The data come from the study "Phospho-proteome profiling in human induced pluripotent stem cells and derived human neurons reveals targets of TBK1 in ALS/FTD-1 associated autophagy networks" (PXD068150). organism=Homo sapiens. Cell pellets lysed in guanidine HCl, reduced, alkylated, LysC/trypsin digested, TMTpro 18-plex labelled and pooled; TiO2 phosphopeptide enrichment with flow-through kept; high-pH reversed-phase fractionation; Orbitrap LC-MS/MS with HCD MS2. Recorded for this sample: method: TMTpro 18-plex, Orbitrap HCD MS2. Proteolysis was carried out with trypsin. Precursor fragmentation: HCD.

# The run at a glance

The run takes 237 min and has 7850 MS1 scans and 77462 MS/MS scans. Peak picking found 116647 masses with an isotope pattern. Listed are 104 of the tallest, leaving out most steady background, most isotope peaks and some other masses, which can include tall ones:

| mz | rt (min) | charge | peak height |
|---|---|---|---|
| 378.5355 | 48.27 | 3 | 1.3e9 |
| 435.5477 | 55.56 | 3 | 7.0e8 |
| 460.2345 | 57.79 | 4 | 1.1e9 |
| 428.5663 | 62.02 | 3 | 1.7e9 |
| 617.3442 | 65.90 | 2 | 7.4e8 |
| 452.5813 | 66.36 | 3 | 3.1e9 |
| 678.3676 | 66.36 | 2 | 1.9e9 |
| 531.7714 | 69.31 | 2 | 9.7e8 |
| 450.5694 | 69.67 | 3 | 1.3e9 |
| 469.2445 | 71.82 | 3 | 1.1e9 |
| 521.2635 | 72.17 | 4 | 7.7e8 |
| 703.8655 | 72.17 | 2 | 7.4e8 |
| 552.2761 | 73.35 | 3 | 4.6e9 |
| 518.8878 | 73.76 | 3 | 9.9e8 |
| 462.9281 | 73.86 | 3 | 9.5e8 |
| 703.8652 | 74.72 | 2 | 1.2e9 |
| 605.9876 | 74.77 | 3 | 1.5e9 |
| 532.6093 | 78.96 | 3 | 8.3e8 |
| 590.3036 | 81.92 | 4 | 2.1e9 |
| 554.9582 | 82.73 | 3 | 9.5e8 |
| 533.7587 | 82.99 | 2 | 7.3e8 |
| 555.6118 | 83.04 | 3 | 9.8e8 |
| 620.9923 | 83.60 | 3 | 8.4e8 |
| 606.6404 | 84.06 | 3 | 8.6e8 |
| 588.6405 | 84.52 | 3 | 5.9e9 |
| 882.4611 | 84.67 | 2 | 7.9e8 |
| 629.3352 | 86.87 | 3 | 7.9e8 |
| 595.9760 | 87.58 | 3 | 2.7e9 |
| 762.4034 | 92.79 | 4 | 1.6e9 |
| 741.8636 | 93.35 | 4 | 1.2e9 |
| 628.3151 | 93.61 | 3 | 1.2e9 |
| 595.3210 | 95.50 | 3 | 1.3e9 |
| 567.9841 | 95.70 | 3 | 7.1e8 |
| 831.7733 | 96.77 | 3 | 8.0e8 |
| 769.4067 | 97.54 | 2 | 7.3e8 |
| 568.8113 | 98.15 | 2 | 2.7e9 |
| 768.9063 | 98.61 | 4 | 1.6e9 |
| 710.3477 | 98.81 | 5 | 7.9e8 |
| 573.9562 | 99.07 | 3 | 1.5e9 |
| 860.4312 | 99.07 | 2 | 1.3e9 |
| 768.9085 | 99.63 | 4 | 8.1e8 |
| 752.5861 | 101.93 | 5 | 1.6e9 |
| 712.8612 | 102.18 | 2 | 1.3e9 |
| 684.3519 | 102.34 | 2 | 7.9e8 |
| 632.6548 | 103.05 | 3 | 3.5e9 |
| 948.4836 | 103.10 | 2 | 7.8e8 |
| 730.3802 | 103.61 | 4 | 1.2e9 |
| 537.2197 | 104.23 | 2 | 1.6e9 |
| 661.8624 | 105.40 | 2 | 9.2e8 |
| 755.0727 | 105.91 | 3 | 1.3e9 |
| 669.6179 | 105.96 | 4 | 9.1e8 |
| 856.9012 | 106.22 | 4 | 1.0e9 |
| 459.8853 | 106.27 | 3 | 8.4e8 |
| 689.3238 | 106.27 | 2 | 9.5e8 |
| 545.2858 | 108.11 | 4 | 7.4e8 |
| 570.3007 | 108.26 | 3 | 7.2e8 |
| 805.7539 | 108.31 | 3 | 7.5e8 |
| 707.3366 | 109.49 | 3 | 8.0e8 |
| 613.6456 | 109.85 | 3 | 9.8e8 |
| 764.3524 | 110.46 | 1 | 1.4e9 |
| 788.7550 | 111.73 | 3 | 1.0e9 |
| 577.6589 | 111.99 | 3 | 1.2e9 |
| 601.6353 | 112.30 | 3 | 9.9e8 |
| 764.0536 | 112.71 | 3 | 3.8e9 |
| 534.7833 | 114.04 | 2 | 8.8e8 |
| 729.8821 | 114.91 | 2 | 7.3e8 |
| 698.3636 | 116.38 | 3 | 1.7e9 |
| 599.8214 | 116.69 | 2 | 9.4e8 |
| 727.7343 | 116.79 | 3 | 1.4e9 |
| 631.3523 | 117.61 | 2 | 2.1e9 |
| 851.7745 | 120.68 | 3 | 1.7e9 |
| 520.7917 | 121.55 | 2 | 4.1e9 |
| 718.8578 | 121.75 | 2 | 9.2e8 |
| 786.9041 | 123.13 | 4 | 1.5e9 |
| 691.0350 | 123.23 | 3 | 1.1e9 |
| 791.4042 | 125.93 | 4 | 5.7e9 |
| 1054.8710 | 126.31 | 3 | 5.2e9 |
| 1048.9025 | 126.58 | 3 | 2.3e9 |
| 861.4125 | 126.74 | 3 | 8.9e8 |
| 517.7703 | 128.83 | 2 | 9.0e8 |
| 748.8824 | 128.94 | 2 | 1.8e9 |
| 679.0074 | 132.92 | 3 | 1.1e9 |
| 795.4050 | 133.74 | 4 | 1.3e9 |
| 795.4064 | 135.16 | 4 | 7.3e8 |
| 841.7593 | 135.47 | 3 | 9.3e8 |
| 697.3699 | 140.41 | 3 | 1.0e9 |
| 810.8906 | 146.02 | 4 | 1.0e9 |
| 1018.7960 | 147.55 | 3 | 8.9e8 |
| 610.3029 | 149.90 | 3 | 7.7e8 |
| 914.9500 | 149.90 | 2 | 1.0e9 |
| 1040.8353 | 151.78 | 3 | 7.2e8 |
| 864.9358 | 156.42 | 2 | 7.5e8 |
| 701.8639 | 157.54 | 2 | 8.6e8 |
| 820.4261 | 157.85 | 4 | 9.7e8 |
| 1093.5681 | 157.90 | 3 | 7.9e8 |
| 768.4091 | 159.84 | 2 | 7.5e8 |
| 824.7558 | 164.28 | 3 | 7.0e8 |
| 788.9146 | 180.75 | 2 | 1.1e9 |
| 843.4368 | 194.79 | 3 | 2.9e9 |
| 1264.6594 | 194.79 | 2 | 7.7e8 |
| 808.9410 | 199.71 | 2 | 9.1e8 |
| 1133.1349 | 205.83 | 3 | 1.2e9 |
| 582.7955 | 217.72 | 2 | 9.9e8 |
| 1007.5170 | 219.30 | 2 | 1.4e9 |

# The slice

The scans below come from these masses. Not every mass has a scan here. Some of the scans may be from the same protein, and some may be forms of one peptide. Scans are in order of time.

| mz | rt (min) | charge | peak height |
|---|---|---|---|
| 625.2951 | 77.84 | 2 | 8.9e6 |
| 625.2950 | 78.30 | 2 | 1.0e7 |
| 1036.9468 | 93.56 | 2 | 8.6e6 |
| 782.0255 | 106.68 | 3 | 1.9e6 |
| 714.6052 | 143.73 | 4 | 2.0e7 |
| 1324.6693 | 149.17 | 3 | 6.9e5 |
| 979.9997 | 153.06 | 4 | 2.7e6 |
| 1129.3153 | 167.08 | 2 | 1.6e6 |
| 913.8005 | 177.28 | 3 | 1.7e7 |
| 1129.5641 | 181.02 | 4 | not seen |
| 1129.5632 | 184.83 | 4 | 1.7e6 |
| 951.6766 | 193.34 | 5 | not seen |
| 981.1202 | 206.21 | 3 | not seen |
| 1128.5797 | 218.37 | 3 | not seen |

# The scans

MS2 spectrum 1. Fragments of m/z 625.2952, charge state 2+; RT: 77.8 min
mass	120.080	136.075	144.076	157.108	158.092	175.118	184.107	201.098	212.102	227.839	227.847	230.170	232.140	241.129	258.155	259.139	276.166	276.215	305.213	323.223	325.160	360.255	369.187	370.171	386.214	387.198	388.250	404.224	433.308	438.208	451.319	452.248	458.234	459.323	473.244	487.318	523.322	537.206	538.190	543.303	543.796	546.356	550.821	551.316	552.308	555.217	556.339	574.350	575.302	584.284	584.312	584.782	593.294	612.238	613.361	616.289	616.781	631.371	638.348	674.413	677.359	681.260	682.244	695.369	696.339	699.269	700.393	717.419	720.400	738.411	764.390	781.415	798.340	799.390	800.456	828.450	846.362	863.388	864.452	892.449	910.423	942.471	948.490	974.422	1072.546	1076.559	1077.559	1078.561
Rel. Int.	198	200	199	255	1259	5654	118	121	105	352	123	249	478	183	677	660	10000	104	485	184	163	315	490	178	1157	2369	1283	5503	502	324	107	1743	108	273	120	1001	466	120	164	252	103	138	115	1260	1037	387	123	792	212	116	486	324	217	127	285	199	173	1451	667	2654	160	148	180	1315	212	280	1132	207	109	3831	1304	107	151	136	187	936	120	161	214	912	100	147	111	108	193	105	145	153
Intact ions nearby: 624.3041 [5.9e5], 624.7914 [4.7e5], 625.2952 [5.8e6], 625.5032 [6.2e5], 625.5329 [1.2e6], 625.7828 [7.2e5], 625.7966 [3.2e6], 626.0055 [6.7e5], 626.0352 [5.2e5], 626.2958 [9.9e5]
Putative IDs: {"[TMTpro]-M[Oxidation]VSGC[Trioxidation]QTR": "fairly high, 90%"}
From: Leucine-rich repeat-containing protein 47 (LRRC47, Q8N1G4)
Identified fragments:
276.166 y2
175.118 y1
404.224 y3
387.198 y3-NH3
452.248 b1
631.371 b4-CH4SO
695.369 b4
551.316 b2
158.092 y1-NH3
386.214 y3-H2O
487.318 b2-CH4SO
574.350 b3-CH4SO
258.155 y2-H2O
638.348 b3
259.139 y2-NH3
305.213 whole tag
523.322 a2
555.217 y4
699.269 y6
157.108 y1-H2O
593.294 parent-CH4SO++
616.289 parent-H2O++
682.244 y6-NH3
616.781 parent-NH3++
538.190 y4-NH3
677.359 b4-H2O
798.340 y7
681.260 y6-H2O
612.238 y5
846.362 b5
537.206 y4-H2O
974.422 b6
910.423 b6-CH4SO

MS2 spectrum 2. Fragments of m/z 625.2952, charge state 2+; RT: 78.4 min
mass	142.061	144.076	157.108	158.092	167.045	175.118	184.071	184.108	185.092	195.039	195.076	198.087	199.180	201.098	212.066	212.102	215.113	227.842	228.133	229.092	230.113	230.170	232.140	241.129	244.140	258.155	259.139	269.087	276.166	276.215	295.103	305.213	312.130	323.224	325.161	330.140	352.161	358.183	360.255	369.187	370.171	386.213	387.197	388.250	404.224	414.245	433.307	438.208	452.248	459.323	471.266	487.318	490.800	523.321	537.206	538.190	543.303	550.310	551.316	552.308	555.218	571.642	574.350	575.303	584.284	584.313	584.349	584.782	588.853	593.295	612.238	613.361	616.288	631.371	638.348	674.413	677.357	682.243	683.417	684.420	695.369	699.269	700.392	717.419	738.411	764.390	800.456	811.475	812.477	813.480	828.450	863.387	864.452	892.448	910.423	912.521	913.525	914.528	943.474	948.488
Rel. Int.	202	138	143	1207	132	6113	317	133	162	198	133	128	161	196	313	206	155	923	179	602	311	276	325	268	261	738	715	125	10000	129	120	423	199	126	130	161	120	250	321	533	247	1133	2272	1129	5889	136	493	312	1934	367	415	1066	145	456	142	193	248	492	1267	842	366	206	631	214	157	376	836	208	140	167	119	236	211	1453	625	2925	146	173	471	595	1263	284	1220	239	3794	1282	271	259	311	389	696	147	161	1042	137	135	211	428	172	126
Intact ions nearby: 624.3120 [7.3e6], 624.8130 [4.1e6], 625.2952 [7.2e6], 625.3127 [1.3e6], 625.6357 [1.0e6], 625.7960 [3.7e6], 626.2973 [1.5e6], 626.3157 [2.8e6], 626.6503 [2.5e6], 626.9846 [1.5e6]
Same precursor as scan 1. The peaks in common include scan 1's b3, b4, y1, y2, y3, y4, y5 and y6.
Putative IDs: {"[TMTpro]-M[Oxidation]VSGC[Trioxidation]QTR": "fairly high, 90%"}
From: Leucine-rich repeat-containing protein 47 (LRRC47, Q8N1G4)
Identified fragments:
276.166 y2
175.118 y1
404.224 y3
387.197 y3-NH3
452.248 b1
631.371 b4-CH4SO
551.316 b2
695.369 b4
158.092 y1-NH3
386.213 y3-H2O
487.318 b2-CH4SO
258.155 y2-H2O
259.139 y2-NH3
574.350 b3-CH4SO
638.348 b3
523.321 a2
305.213 whole tag
555.218 y4
230.113 internal-QT
699.269 y6
616.288 parent-H2O++
212.102 internal-QT-H2O
538.190 y4-NH3
682.243 y6-NH3
593.295 parent-CH4SO++
677.357 b4-H2O
157.108 y1-H2O
537.206 y4-H2O
910.423 b6-CH4SO
612.238 y5

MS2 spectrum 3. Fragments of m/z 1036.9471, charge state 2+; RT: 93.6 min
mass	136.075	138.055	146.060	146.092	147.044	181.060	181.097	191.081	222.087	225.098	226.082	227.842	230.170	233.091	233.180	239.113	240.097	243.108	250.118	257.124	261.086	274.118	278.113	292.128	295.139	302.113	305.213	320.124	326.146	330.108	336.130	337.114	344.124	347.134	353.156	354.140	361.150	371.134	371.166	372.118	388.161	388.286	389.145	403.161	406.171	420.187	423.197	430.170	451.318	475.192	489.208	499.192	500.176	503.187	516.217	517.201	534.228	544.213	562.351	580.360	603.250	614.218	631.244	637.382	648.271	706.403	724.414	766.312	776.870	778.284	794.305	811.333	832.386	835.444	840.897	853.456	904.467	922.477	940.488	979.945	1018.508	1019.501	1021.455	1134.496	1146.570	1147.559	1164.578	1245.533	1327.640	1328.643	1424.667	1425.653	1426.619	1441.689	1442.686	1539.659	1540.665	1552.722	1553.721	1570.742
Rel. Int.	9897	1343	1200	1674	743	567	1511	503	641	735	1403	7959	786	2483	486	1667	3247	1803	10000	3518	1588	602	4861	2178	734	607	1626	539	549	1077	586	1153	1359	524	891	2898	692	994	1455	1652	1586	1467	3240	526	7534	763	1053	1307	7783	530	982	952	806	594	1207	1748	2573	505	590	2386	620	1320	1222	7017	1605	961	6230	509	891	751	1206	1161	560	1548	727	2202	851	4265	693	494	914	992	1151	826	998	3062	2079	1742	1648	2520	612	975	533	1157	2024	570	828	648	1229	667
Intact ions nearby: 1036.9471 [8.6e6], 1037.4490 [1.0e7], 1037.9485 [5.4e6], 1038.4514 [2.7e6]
Putative IDs: not identified

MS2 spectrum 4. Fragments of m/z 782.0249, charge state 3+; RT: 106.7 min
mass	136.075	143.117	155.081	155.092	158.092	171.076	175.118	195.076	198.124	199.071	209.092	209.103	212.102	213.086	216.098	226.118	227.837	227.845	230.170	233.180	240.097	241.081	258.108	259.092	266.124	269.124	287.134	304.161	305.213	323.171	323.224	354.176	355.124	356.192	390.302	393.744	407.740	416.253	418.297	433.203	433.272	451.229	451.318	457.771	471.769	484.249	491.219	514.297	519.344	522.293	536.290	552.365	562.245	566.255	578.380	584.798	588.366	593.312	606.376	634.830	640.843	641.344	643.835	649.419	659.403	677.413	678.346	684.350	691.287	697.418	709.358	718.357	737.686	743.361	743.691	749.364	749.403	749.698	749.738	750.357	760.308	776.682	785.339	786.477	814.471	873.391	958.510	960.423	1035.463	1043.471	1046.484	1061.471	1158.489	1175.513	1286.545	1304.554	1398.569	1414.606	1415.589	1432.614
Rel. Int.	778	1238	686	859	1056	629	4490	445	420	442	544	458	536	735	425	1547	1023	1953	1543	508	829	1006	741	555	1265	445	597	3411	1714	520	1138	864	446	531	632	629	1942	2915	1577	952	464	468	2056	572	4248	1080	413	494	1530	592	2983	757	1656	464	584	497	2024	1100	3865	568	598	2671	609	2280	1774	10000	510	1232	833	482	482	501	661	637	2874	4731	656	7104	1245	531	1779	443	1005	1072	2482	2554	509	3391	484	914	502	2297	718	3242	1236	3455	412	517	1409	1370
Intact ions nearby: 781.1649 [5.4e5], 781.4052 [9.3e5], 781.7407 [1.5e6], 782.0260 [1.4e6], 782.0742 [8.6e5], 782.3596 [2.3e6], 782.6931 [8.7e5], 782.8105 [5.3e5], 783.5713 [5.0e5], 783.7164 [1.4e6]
Putative IDs: {"[TMTpro]-LTSAHQENTSLS[Phospho]EEEER": "fairly high, 95%", "[TMTpro]-LTSAHQENTS[Phospho]LSEEEER": "very low, 5%"}
The fragments leave the site open.
From: Transcription factor Ovo-like 2 (OVOL2, Q9BRP0)
Identified fragments under the best match:
677.413 b4
749.698 parent-H3PO4+++ iso1
749.364 parent-H3PO4+++
175.118 y1
471.769 b6++
606.376 b3
1304.554 y11-H3PO4
304.161 y2
960.423 y8-H3PO4
1175.513 y10-H3PO4
536.290 b7++
873.391 y7-H3PO4
814.471 b5
1061.471 y9-H3PO4
649.419 a4
588.366 b3-H2O
407.740 b5++
760.308 y6-H3PO4
659.403 b4-H2O
305.213 whole tag
562.245 y4
418.297 b1
519.344 b2
1432.614 y12-H3PO4
266.124 internal-HQ
593.312 b8++
786.477 a5
158.092 y1-NH3
241.081 internal-EE-H2O
785.339 y13-H3PO4++
433.203 y3
691.287 y5
240.097 internal-QE-H2O
258.108 internal-QE
390.302 a1
643.835 b9++
287.134 y2-NH3
578.380 a3
634.830 b9-H2O++
259.092 internal-EE
678.346 b10-H2O++
584.798 b8-NH3++
209.103 internal-AH
216.098 internal-NT

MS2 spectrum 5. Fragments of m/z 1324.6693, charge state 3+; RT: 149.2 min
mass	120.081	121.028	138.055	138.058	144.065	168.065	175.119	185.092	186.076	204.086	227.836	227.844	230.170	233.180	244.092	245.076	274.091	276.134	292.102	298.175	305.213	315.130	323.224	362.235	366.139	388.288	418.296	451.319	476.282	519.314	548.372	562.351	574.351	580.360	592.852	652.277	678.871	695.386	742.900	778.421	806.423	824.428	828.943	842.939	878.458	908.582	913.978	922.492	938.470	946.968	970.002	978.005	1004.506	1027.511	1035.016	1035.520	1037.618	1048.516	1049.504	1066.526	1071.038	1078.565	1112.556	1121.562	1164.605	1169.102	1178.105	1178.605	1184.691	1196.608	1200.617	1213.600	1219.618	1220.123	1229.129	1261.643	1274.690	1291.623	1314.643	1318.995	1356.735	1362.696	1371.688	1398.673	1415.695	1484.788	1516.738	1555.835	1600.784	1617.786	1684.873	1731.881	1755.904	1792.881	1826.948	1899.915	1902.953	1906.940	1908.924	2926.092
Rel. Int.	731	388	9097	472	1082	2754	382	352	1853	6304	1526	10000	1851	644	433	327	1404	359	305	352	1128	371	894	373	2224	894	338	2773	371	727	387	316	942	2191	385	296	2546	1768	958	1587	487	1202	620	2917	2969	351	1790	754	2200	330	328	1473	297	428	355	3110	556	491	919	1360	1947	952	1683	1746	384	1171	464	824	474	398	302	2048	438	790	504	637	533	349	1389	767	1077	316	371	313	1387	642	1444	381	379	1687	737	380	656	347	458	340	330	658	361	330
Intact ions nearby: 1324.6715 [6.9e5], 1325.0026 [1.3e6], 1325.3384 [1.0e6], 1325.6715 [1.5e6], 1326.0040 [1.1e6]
Putative IDs: {"[TMTpro]-GNK[TMTpro]EFGDQAEAAQDATLTTTTFQNEDEK[TMTpro]": "high, 99%"}
From: Condensin complex subunit 3 (NCAPG, Q9BPX3)
Identified fragments:
1035.520 b14++
878.458 b11++
842.939 b10++
451.319 y1
678.871 b7++
938.470 y5
580.360 y2
1213.600 y7
1071.038 b15++
913.978 b12++
695.386 y3
1121.562 b16++
1617.786 y11
1112.556 b16-H2O++
778.421 b9++
978.005 b13++
1516.738 y10
1314.643 y8
1415.695 y9
1066.526 y6
824.428 y4
1169.102 b17-H2O++
305.213 whole tag
1356.735 b7
742.900 b8++
1049.504 y6-NH3
1178.605 b17++ iso1
1220.123 b18-NH3++
1318.995 parent-NH3+++
1684.873 b10
120.081 immonium F
519.314 b4++
1755.904 b11
1484.788 b8
1037.618 b4
1048.516 y6-H2O
806.423 y4-H2O
1184.691 b5
1178.105 b17++
1826.948 b12
1219.618 b18-H2O++
244.092 internal-DQ
592.852 b5++
1555.835 b9
362.235 b1
315.130 internal-DQA
476.282 b2
1371.688 b21-NH3++
276.134 internal-FQ
908.582 b3
1902.953 y14
245.076 internal-ED
562.351 y2-H2O
1398.673 y9-NH3

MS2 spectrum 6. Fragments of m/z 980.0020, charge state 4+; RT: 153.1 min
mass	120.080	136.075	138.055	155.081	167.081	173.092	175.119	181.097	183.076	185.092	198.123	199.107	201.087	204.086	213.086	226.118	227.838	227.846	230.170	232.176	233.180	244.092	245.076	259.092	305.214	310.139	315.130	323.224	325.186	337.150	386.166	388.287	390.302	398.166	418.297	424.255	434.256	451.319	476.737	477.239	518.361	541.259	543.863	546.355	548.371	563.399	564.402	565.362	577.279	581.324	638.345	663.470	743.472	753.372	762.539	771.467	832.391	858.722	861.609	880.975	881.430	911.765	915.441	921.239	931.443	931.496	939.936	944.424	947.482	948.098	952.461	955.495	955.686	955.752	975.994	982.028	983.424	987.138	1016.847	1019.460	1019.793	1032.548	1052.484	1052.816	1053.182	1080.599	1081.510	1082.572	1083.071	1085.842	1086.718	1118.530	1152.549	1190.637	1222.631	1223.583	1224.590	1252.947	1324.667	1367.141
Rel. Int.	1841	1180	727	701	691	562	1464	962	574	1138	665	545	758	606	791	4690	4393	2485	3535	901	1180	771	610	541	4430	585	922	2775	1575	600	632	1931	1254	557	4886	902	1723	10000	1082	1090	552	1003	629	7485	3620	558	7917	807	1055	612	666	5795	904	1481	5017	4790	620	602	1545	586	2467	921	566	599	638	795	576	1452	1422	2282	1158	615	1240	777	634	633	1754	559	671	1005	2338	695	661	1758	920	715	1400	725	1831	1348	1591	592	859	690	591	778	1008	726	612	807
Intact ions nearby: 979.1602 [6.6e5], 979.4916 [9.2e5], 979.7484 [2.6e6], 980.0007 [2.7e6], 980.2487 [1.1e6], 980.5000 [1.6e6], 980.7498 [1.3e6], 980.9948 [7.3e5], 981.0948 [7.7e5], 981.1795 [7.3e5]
Putative IDs: {"[TMTpro]-EFGDQAEAAQDATLTTTTFQN[Deamidated]EDEK[TMTpro]NK[TMTpro] selected as M+1": "low, 40%", "[TMTpro]-EFGDQAEAAQDATLTTTTFQNEDEK[TMTpro]NK[TMTpro] selected as M+2": "very low, 30%", "[TMTpro]-EFGDQAEAAQDATLTTTTFQ[Deamidated]NEDEK[TMTpro]NK[TMTpro] selected as M+1": "very low, 10%", "[TMTpro]-EFGDQAEAAQDATLTTTTFQNEDEK[TMTpro]N[Deamidated]K[TMTpro] selected as M+1": "very low, 5%"}
Either deamidation, or the instrument picked a heavier isotope.
From: Condensin complex subunit 3 (NCAPG, Q9BPX3)
Identified fragments under the best match:
451.319 y1
305.214 whole tag
881.430 b5
120.080 immonium F
1083.071 y13++
434.256 b1
753.372 b4
1081.510 b7
952.461 b6
1224.590 b9 iso1
1152.549 b8
565.362 y2
931.496 y10++
1223.583 b9
1032.548 y12++
638.345 b3
581.324 b2
880.975 y9++

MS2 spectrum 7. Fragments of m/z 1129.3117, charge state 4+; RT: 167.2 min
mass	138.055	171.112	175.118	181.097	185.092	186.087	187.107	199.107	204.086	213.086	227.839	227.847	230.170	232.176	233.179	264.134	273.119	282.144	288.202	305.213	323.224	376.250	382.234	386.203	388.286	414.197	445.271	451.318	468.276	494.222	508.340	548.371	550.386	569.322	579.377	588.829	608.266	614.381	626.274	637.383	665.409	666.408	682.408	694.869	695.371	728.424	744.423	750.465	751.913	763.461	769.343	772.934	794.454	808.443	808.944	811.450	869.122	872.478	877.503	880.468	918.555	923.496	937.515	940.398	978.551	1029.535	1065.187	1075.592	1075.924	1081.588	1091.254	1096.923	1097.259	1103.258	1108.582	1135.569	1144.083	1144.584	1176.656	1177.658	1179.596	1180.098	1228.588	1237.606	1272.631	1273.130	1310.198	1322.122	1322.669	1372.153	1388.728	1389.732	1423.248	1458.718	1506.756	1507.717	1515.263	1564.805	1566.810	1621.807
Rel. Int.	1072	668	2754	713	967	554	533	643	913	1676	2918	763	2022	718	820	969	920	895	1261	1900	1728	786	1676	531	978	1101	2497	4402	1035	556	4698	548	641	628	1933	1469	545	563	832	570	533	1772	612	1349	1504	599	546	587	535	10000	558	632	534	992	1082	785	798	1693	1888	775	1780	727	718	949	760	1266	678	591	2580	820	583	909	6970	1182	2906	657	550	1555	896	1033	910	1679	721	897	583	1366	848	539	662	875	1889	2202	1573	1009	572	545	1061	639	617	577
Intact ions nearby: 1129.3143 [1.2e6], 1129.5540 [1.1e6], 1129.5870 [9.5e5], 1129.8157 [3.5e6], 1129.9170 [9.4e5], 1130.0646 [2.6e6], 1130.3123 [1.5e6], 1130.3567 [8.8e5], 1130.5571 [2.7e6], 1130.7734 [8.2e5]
Putative IDs: {"[TMTpro]-YTLENK[TMTpro]EEGSLS[Phospho]DTEADAVSGQLPDPTTNPSAGK[TMTpro]": "low, 45%", "[TMTpro]-YTLENK[TMTpro]EEGS[Phospho]LSDTEADAVSGQLPDPTTNPSAGK[TMTpro]": "very low, 30%", "[TMTpro]-YTLENK[TMTpro]EEGSLSDT[Phospho]EADAVSGQLPDPTTNPSAGK[TMTpro]": "very low, 20%"}
The fragments leave the site open.
From: Leucine-rich repeat-containing protein 47 (LRRC47, Q8N1G4)
Identified fragments under the best match:
763.461 y5
508.340 y2
451.318 y1
1389.732 y11 iso1
579.377 y3
305.213 whole tag
1388.728 y11
877.503 y6
666.408 y4
1180.098 b16-H3PO4++ iso1
382.234 y5++
695.371 y11++ iso1
588.829 y9++
1273.130 b18-H3PO4++ iso1
694.869 y11++
414.197 internal-PTTN
808.944 b8++ iso1
468.276 b1
1177.658 y9 iso1
808.443 b8++
273.119 internal-SGQ
1179.596 b16-H3PO4++
1176.656 y9
626.274 internal-PDPTTN
811.450 b4
880.468 b10++
978.551 y7
1228.588 b16++
569.322 b2
682.408 b3
1272.631 b18-H3PO4++
1144.083 b15-H3PO4++
386.203 internal-SGQL

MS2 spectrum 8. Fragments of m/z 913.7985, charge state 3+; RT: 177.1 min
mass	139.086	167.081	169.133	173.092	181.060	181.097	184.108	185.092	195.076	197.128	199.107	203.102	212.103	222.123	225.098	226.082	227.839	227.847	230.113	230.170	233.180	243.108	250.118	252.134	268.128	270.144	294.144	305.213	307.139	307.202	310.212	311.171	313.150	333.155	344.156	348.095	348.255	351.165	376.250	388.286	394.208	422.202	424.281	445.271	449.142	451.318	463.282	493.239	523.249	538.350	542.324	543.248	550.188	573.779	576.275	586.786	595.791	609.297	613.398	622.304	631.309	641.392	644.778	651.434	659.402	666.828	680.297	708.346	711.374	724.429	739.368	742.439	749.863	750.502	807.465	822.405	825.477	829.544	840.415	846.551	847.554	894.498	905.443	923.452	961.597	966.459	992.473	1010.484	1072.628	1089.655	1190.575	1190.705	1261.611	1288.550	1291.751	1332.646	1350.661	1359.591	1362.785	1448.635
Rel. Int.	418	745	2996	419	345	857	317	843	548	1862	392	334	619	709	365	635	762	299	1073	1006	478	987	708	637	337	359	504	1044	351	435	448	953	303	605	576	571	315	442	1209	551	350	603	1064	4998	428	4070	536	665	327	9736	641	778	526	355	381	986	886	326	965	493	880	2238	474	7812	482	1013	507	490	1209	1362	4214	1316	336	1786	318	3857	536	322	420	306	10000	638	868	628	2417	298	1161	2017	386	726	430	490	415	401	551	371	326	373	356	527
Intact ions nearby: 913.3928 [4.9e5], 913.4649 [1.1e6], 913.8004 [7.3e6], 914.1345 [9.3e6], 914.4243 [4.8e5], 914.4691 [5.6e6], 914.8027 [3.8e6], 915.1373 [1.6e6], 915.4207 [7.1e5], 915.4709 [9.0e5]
Putative IDs: {"[TMTpro]-AS[Phospho]PVTTS[Phospho]PTAATTQNPVLSK[TMTpro]": "fairly high, 85%", "[TMTpro]-AS[Phospho]PVTT[Phospho]SPTAATTQNPVLSK[TMTpro]": "very low, 15%"}
The fragments leave the site open.
From: Ligand-dependent corepressor (LCOR, Q96JN0)
Identified fragments under the best match:
847.554 y5
538.350 y2
651.434 y3
445.271 b2-H3PO4
739.368 b4
451.318 y1
822.405 b5-H2O
169.133 internal-PV-CO
961.597 y6
641.392 b4-H3PO4
1010.484 b7-H3PO4
197.128 internal-PV
750.502 y4
742.439 b5-H3PO4
376.250 b1
711.374 a4
230.113 internal-TQ
424.281 y5++
305.213 whole tag
243.108 internal-QN
311.171 internal-NPV
181.097 internal-PT-H2O
185.092 internal-TT-H2O
543.248 b2
1089.655 y7
542.324 b3-H3PO4
252.134 internal-PTA-H2O
923.452 b6-H2O
212.103 internal-NP
344.156 internal-TQN
1291.751 y9
1448.635 b11
1190.705 y8
310.212 internal-PVL
840.415 b5
173.092 internal-TA
1288.550 b9-H2O
199.107 internal-PT
1072.628 y7-NH3
1359.591 b10-H2O
270.144 internal-PTA
1362.785 y10
203.102 internal-TT
1350.661 b11-H3PO4
829.544 y5-H2O
807.465 y13-H2O++
184.108 internal-NP-CO
348.255 a1

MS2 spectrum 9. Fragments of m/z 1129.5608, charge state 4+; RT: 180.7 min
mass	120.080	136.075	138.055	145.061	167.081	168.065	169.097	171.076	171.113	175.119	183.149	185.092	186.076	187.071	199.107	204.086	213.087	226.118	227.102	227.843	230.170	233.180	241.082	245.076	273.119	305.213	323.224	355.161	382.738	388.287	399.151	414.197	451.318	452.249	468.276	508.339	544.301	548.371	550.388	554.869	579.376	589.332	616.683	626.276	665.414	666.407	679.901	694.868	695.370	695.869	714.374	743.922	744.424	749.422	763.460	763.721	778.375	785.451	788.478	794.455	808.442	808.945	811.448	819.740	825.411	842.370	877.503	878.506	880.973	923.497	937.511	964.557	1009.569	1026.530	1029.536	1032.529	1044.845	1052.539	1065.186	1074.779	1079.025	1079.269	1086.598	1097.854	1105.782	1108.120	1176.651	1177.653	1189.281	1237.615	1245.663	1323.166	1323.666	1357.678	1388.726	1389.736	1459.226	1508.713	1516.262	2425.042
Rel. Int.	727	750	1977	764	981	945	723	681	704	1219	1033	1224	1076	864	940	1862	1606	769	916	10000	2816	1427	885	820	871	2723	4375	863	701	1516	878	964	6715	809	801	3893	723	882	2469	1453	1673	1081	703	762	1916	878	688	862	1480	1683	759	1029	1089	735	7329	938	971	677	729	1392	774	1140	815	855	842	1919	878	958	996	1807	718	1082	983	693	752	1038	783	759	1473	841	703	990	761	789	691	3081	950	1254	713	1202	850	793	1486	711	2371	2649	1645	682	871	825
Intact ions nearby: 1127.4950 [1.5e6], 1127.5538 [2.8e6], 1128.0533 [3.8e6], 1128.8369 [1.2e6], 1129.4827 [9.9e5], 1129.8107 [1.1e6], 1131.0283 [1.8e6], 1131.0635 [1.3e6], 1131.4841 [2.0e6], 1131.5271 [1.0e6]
Putative IDs: {"[TMTpro]-YTLENK[TMTpro]EEGS[Phospho]LSDTEADAVSGQLPDPTTNPSAGK[TMTpro] selected as M+1": "very low, 25%", "[TMTpro]-YTLENK[TMTpro]EEGSLS[Phospho]DTEADAVSGQLPDPTTNPSAGK[TMTpro] selected as M+1": "very low, 25%", "[TMTpro]-YTLENK[TMTpro]EEGSLSDTEADAVS[Phospho]GQLPDPTTNPSAGK[TMTpro] selected as M+1": "very low, 20%", "[TMTpro]-YTLENK[TMTpro]EEGSLSDT[Phospho]EADAVSGQLPDPTTNPSAGK[TMTpro] selected as M+1": "very low, 10%"}
The fragments leave the site open.
From: Leucine-rich repeat-containing protein 47 (LRRC47, Q8N1G4)
Identified fragments under the best match:
763.460 y5
451.318 y1
508.339 y2
305.213 whole tag
1389.736 y11 iso1
1388.726 y11
695.869 y11++ iso2
579.376 y3
695.370 y11++ iso1
1177.653 y9 iso1
808.945 b8++ iso1
744.424 b7++ iso1
743.922 b7++
414.197 internal-PTTN
878.506 y6 iso1
1176.651 y9
877.503 y6
666.407 y4
273.119 internal-SGQ
694.868 y11++
811.448 b4
468.276 b1
808.442 b8++
626.276 internal-PDPTTN
136.075 immonium Y

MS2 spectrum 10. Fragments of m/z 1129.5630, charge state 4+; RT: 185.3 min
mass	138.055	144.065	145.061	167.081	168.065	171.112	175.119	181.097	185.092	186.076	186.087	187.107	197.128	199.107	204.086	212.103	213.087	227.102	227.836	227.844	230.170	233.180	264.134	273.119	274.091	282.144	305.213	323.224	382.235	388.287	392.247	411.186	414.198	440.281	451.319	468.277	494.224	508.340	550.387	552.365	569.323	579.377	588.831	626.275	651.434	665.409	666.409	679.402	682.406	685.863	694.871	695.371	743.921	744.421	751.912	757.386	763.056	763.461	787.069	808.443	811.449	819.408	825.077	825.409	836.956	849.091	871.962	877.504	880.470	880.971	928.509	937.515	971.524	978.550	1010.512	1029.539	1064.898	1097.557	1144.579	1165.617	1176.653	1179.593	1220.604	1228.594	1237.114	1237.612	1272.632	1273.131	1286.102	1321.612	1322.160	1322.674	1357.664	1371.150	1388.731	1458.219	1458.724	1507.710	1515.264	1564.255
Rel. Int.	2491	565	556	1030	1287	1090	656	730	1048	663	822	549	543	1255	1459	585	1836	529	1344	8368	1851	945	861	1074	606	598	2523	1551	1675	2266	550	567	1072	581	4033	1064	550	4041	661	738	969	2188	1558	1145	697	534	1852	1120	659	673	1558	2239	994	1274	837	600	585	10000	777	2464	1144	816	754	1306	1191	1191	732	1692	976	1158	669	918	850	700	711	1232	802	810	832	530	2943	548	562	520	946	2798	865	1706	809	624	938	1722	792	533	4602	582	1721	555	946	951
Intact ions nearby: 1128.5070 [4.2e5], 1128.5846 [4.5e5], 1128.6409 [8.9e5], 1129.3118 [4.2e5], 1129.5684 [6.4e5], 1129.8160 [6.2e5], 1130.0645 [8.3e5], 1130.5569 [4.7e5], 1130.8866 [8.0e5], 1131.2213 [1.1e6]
Putative IDs: {"[TMTpro]-YTLENK[TMTpro]EEGS[Phospho]LSDTEADAVSGQLPDPTTNPSAGK[TMTpro] selected as M+1": "low, 45%", "[TMTpro]-YTLENK[TMTpro]EEGSLS[Phospho]DTEADAVSGQLPDPTTNPSAGK[TMTpro] selected as M+1": "low, 45%", "[TMTpro]-YTLENK[TMTpro]EEGSLSDT[Phospho]EADAVSGQLPDPTTNPSAGK[TMTpro] selected as M+1": "very low, 5%"}
The fragments leave the site open.
From: Leucine-rich repeat-containing protein 47 (LRRC47, Q8N1G4)
Identified fragments under the best match:
763.461 y5
1388.731 y11
508.340 y2
451.319 y1
1176.653 y9
1237.612 b17-H3PO4++ iso1
305.213 whole tag
808.443 b8++
695.371 y11++ iso1
579.377 y3
666.409 y4
213.087 internal-PD
1458.724 b22-H3PO4++ iso1
1273.131 b18-H3PO4++ iso1
877.504 y6
382.235 y5++
588.831 y9++
694.871 y11++
744.421 b7++ iso1
199.107 internal-PT
836.956 b9++
626.275 internal-PDPTTN
811.449 b4
679.402 b6++
171.112 internal-AV
273.119 internal-SGQ
414.198 internal-PTTN
468.277 b1
185.092 internal-PS
167.081 internal-PS-H2O
743.921 b7++
569.323 b2
1237.114 b17-H3PO4++
1322.160 b19-H3PO4++
1272.632 b18-H3PO4++
971.524 b12-H3PO4++
186.087 internal-GQ
1286.102 b17++
181.097 internal-PT-H2O
978.550 y7
685.863 y11-H2O++
682.406 b3
1321.612 b18++
212.103 internal-NP
1458.219 b22-H3PO4++
440.281 a1
411.186 internal-PDPT
145.061 internal-SG
187.107 internal-VS
1179.593 b16-H3PO4++
1371.150 b19++
1228.594 b16++

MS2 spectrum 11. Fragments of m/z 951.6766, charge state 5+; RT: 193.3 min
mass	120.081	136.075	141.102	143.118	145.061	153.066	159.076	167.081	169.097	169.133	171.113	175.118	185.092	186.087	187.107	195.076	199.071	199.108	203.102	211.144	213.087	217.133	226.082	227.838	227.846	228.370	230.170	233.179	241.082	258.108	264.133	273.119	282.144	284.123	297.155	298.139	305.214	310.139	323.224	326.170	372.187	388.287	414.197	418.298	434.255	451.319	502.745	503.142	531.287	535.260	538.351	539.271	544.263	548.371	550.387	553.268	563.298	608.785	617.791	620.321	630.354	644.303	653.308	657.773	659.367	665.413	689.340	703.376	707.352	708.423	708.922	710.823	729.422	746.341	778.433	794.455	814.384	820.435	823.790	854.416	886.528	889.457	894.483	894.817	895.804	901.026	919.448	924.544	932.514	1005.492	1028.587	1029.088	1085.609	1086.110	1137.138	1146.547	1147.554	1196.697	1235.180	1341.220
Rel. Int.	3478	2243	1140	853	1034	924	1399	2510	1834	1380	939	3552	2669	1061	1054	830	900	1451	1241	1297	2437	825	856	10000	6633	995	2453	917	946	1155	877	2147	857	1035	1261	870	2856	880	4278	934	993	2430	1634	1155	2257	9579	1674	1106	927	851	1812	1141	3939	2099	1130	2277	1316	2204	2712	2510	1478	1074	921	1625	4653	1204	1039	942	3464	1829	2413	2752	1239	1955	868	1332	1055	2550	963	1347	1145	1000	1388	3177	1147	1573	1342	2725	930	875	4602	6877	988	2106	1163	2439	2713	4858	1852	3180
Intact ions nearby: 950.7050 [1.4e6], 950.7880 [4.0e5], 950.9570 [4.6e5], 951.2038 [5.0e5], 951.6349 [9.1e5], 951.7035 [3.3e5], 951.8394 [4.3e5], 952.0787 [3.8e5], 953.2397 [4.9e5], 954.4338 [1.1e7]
Putative IDs: {"[TMTpro]-EEGSLS[Phospho]DTEADAVSGQLPDPTTNPSAGK[TMTpro]DGPSLLVVEQVR": "fairly high, 85%"}
From: Leucine-rich repeat-containing protein 47 (LRRC47, Q8N1G4)
Identified fragments:
1029.088 y17++ iso1
1196.697 y11
1028.587 y17++
175.118 y1
707.352 b4
1341.220 y23++
894.817 y23+++ iso1
305.214 whole tag
820.435 b5
620.321 b3
434.255 b1
273.119 internal-SGQ
1086.110 y18++ iso1
1235.180 y21++
414.197 internal-PTTN
901.026 y14++
630.354 y5
894.483 y23+++
563.298 b2
729.422 y6
258.108 internal-ADA
689.340 b4-H2O
889.457 b6-H3PO4
372.187 internal-VSGQ
1085.609 y18++
823.790 y21+++
326.170 internal-LPD
531.287 y4
310.139 internal-PDP

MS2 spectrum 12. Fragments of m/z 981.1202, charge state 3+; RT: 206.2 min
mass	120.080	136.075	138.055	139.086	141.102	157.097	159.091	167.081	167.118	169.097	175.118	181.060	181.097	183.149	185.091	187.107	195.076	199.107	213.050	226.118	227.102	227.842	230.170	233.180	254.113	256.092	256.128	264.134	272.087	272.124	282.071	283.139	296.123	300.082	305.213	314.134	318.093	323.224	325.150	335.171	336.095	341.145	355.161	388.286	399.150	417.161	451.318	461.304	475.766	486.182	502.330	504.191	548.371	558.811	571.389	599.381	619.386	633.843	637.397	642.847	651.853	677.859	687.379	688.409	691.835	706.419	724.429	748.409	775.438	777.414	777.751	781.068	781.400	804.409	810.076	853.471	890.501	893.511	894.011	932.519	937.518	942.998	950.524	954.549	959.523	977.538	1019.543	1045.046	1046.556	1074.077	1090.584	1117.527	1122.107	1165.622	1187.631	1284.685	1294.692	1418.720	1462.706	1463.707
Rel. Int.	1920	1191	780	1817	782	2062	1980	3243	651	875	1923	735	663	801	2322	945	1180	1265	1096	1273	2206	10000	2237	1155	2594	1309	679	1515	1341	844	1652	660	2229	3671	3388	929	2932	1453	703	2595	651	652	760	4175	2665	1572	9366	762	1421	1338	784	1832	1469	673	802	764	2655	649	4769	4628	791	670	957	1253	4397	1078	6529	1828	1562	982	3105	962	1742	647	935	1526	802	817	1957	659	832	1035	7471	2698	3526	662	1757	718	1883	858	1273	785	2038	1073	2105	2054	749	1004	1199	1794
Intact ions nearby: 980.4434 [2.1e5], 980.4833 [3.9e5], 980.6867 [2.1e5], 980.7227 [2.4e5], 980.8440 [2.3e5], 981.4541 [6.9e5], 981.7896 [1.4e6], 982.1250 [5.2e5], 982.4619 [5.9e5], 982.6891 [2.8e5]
Putative IDs: not identified

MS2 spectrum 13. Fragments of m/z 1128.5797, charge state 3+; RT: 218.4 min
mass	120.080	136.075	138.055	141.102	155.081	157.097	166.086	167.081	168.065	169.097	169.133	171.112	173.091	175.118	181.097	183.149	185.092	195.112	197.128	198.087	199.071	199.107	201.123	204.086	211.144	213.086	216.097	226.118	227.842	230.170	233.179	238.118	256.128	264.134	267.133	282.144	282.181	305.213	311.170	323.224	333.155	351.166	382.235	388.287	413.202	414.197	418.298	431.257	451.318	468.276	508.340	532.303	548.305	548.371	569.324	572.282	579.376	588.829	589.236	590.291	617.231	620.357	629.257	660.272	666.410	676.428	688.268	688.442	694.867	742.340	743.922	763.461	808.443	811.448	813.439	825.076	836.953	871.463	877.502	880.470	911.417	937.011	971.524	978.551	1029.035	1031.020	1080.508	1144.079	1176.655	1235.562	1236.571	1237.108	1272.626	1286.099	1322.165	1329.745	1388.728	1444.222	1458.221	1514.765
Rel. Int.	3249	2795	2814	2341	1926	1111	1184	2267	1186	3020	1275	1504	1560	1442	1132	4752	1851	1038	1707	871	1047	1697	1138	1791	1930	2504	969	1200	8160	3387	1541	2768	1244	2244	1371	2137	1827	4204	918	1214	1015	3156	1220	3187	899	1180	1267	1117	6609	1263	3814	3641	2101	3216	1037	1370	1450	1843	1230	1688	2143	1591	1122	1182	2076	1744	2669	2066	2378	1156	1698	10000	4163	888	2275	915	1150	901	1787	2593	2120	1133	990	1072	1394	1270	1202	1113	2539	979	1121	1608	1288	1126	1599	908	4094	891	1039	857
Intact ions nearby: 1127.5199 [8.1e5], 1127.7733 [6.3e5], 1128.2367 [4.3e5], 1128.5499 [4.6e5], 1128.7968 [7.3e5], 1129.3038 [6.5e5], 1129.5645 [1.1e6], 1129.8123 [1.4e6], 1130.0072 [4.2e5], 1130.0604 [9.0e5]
Putative IDs: {"[TMTpro]-EEGSLSDTEADAVSGQLPDPTTNPSAGK[TMTpro] selected as M+2": "fairly high, 90%"}
From: Leucine-rich repeat-containing protein 47 (LRRC47, Q8N1G4)
Identified fragments:
763.461 y5
451.318 y1
305.213 whole tag
1388.728 y11
508.340 y2
238.118 internal-PSA-H2O
1176.655 y9
694.867 y11++
666.410 y4
588.829 y9++
877.502 y6
579.376 y3
1272.626 y23-H2O++
256.128 internal-PSA
382.235 y5++
414.197 internal-PTTN
978.551 y7
216.097 internal-SAG
198.087 internal-SAG-H2O

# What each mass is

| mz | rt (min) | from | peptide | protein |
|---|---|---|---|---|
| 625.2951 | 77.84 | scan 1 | [TMTpro]-M[Oxidation]VSGC[Trioxidation]QTR | LRRC47 |
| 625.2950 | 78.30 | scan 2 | [TMTpro]-M[Oxidation]VSGC[Trioxidation]QTR | LRRC47 |
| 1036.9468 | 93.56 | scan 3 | no label | - |
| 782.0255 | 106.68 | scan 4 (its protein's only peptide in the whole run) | [TMTpro]-LTSAHQENTSLS[Phospho]EEEER (site uncertain) | OVOL2 (rests on one peptide) |
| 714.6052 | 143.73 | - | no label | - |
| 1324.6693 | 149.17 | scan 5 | [TMTpro]-GNK[TMTpro]EFGDQAEAAQDATLTTTTFQNEDEK[TMTpro] | NCAPG |
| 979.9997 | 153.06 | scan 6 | [TMTpro]-EFGDQAEAAQDATLTTTTFQN[Deamidated]EDEK[TMTpro]NK[TMTpro] selected as M+1 (uncertain) | NCAPG |
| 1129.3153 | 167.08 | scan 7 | [TMTpro]-YTLENK[TMTpro]EEGSLS[Phospho]DTEADAVSGQLPDPTTNPSAGK[TMTpro] (site uncertain) | LRRC47 |
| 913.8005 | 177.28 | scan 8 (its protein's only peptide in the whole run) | [TMTpro]-AS[Phospho]PVTTS[Phospho]PTAATTQNPVLSK[TMTpro] (site uncertain) | LCOR (rests on one peptide) |
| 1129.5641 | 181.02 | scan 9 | [TMTpro]-YTLENK[TMTpro]EEGS[Phospho]LSDTEADAVSGQLPDPTTNPSAGK[TMTpro] selected as M+1 (site uncertain) | LRRC47 |
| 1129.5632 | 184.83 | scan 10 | [TMTpro]-YTLENK[TMTpro]EEGS[Phospho]LSDTEADAVSGQLPDPTTNPSAGK[TMTpro] selected as M+1 (site uncertain) | LRRC47 |
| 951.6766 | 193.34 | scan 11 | [TMTpro]-EEGSLS[Phospho]DTEADAVSGQLPDPTTNPSAGK[TMTpro]DGPSLLVVEQVR | LRRC47 |
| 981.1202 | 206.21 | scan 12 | no label | - |
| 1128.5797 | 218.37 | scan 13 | [TMTpro]-EEGSLSDTEADAVSGQLPDPTTNPSAGK[TMTpro] selected as M+2 | LRRC47 |

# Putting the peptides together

- Scans 1, 2, 7, 9, 10, 11 and 13: 4 peptides of Leucine-rich repeat-containing protein 47 (LRRC47, Q8N1G4). These scans cover residues 245-252 and 509-554 of its 583 residues.
- Scans 5 and 6: 2 peptides of Condensin complex subunit 3 (NCAPG, Q9BPX3). These scans cover residues 897-926 of its 1015 residues.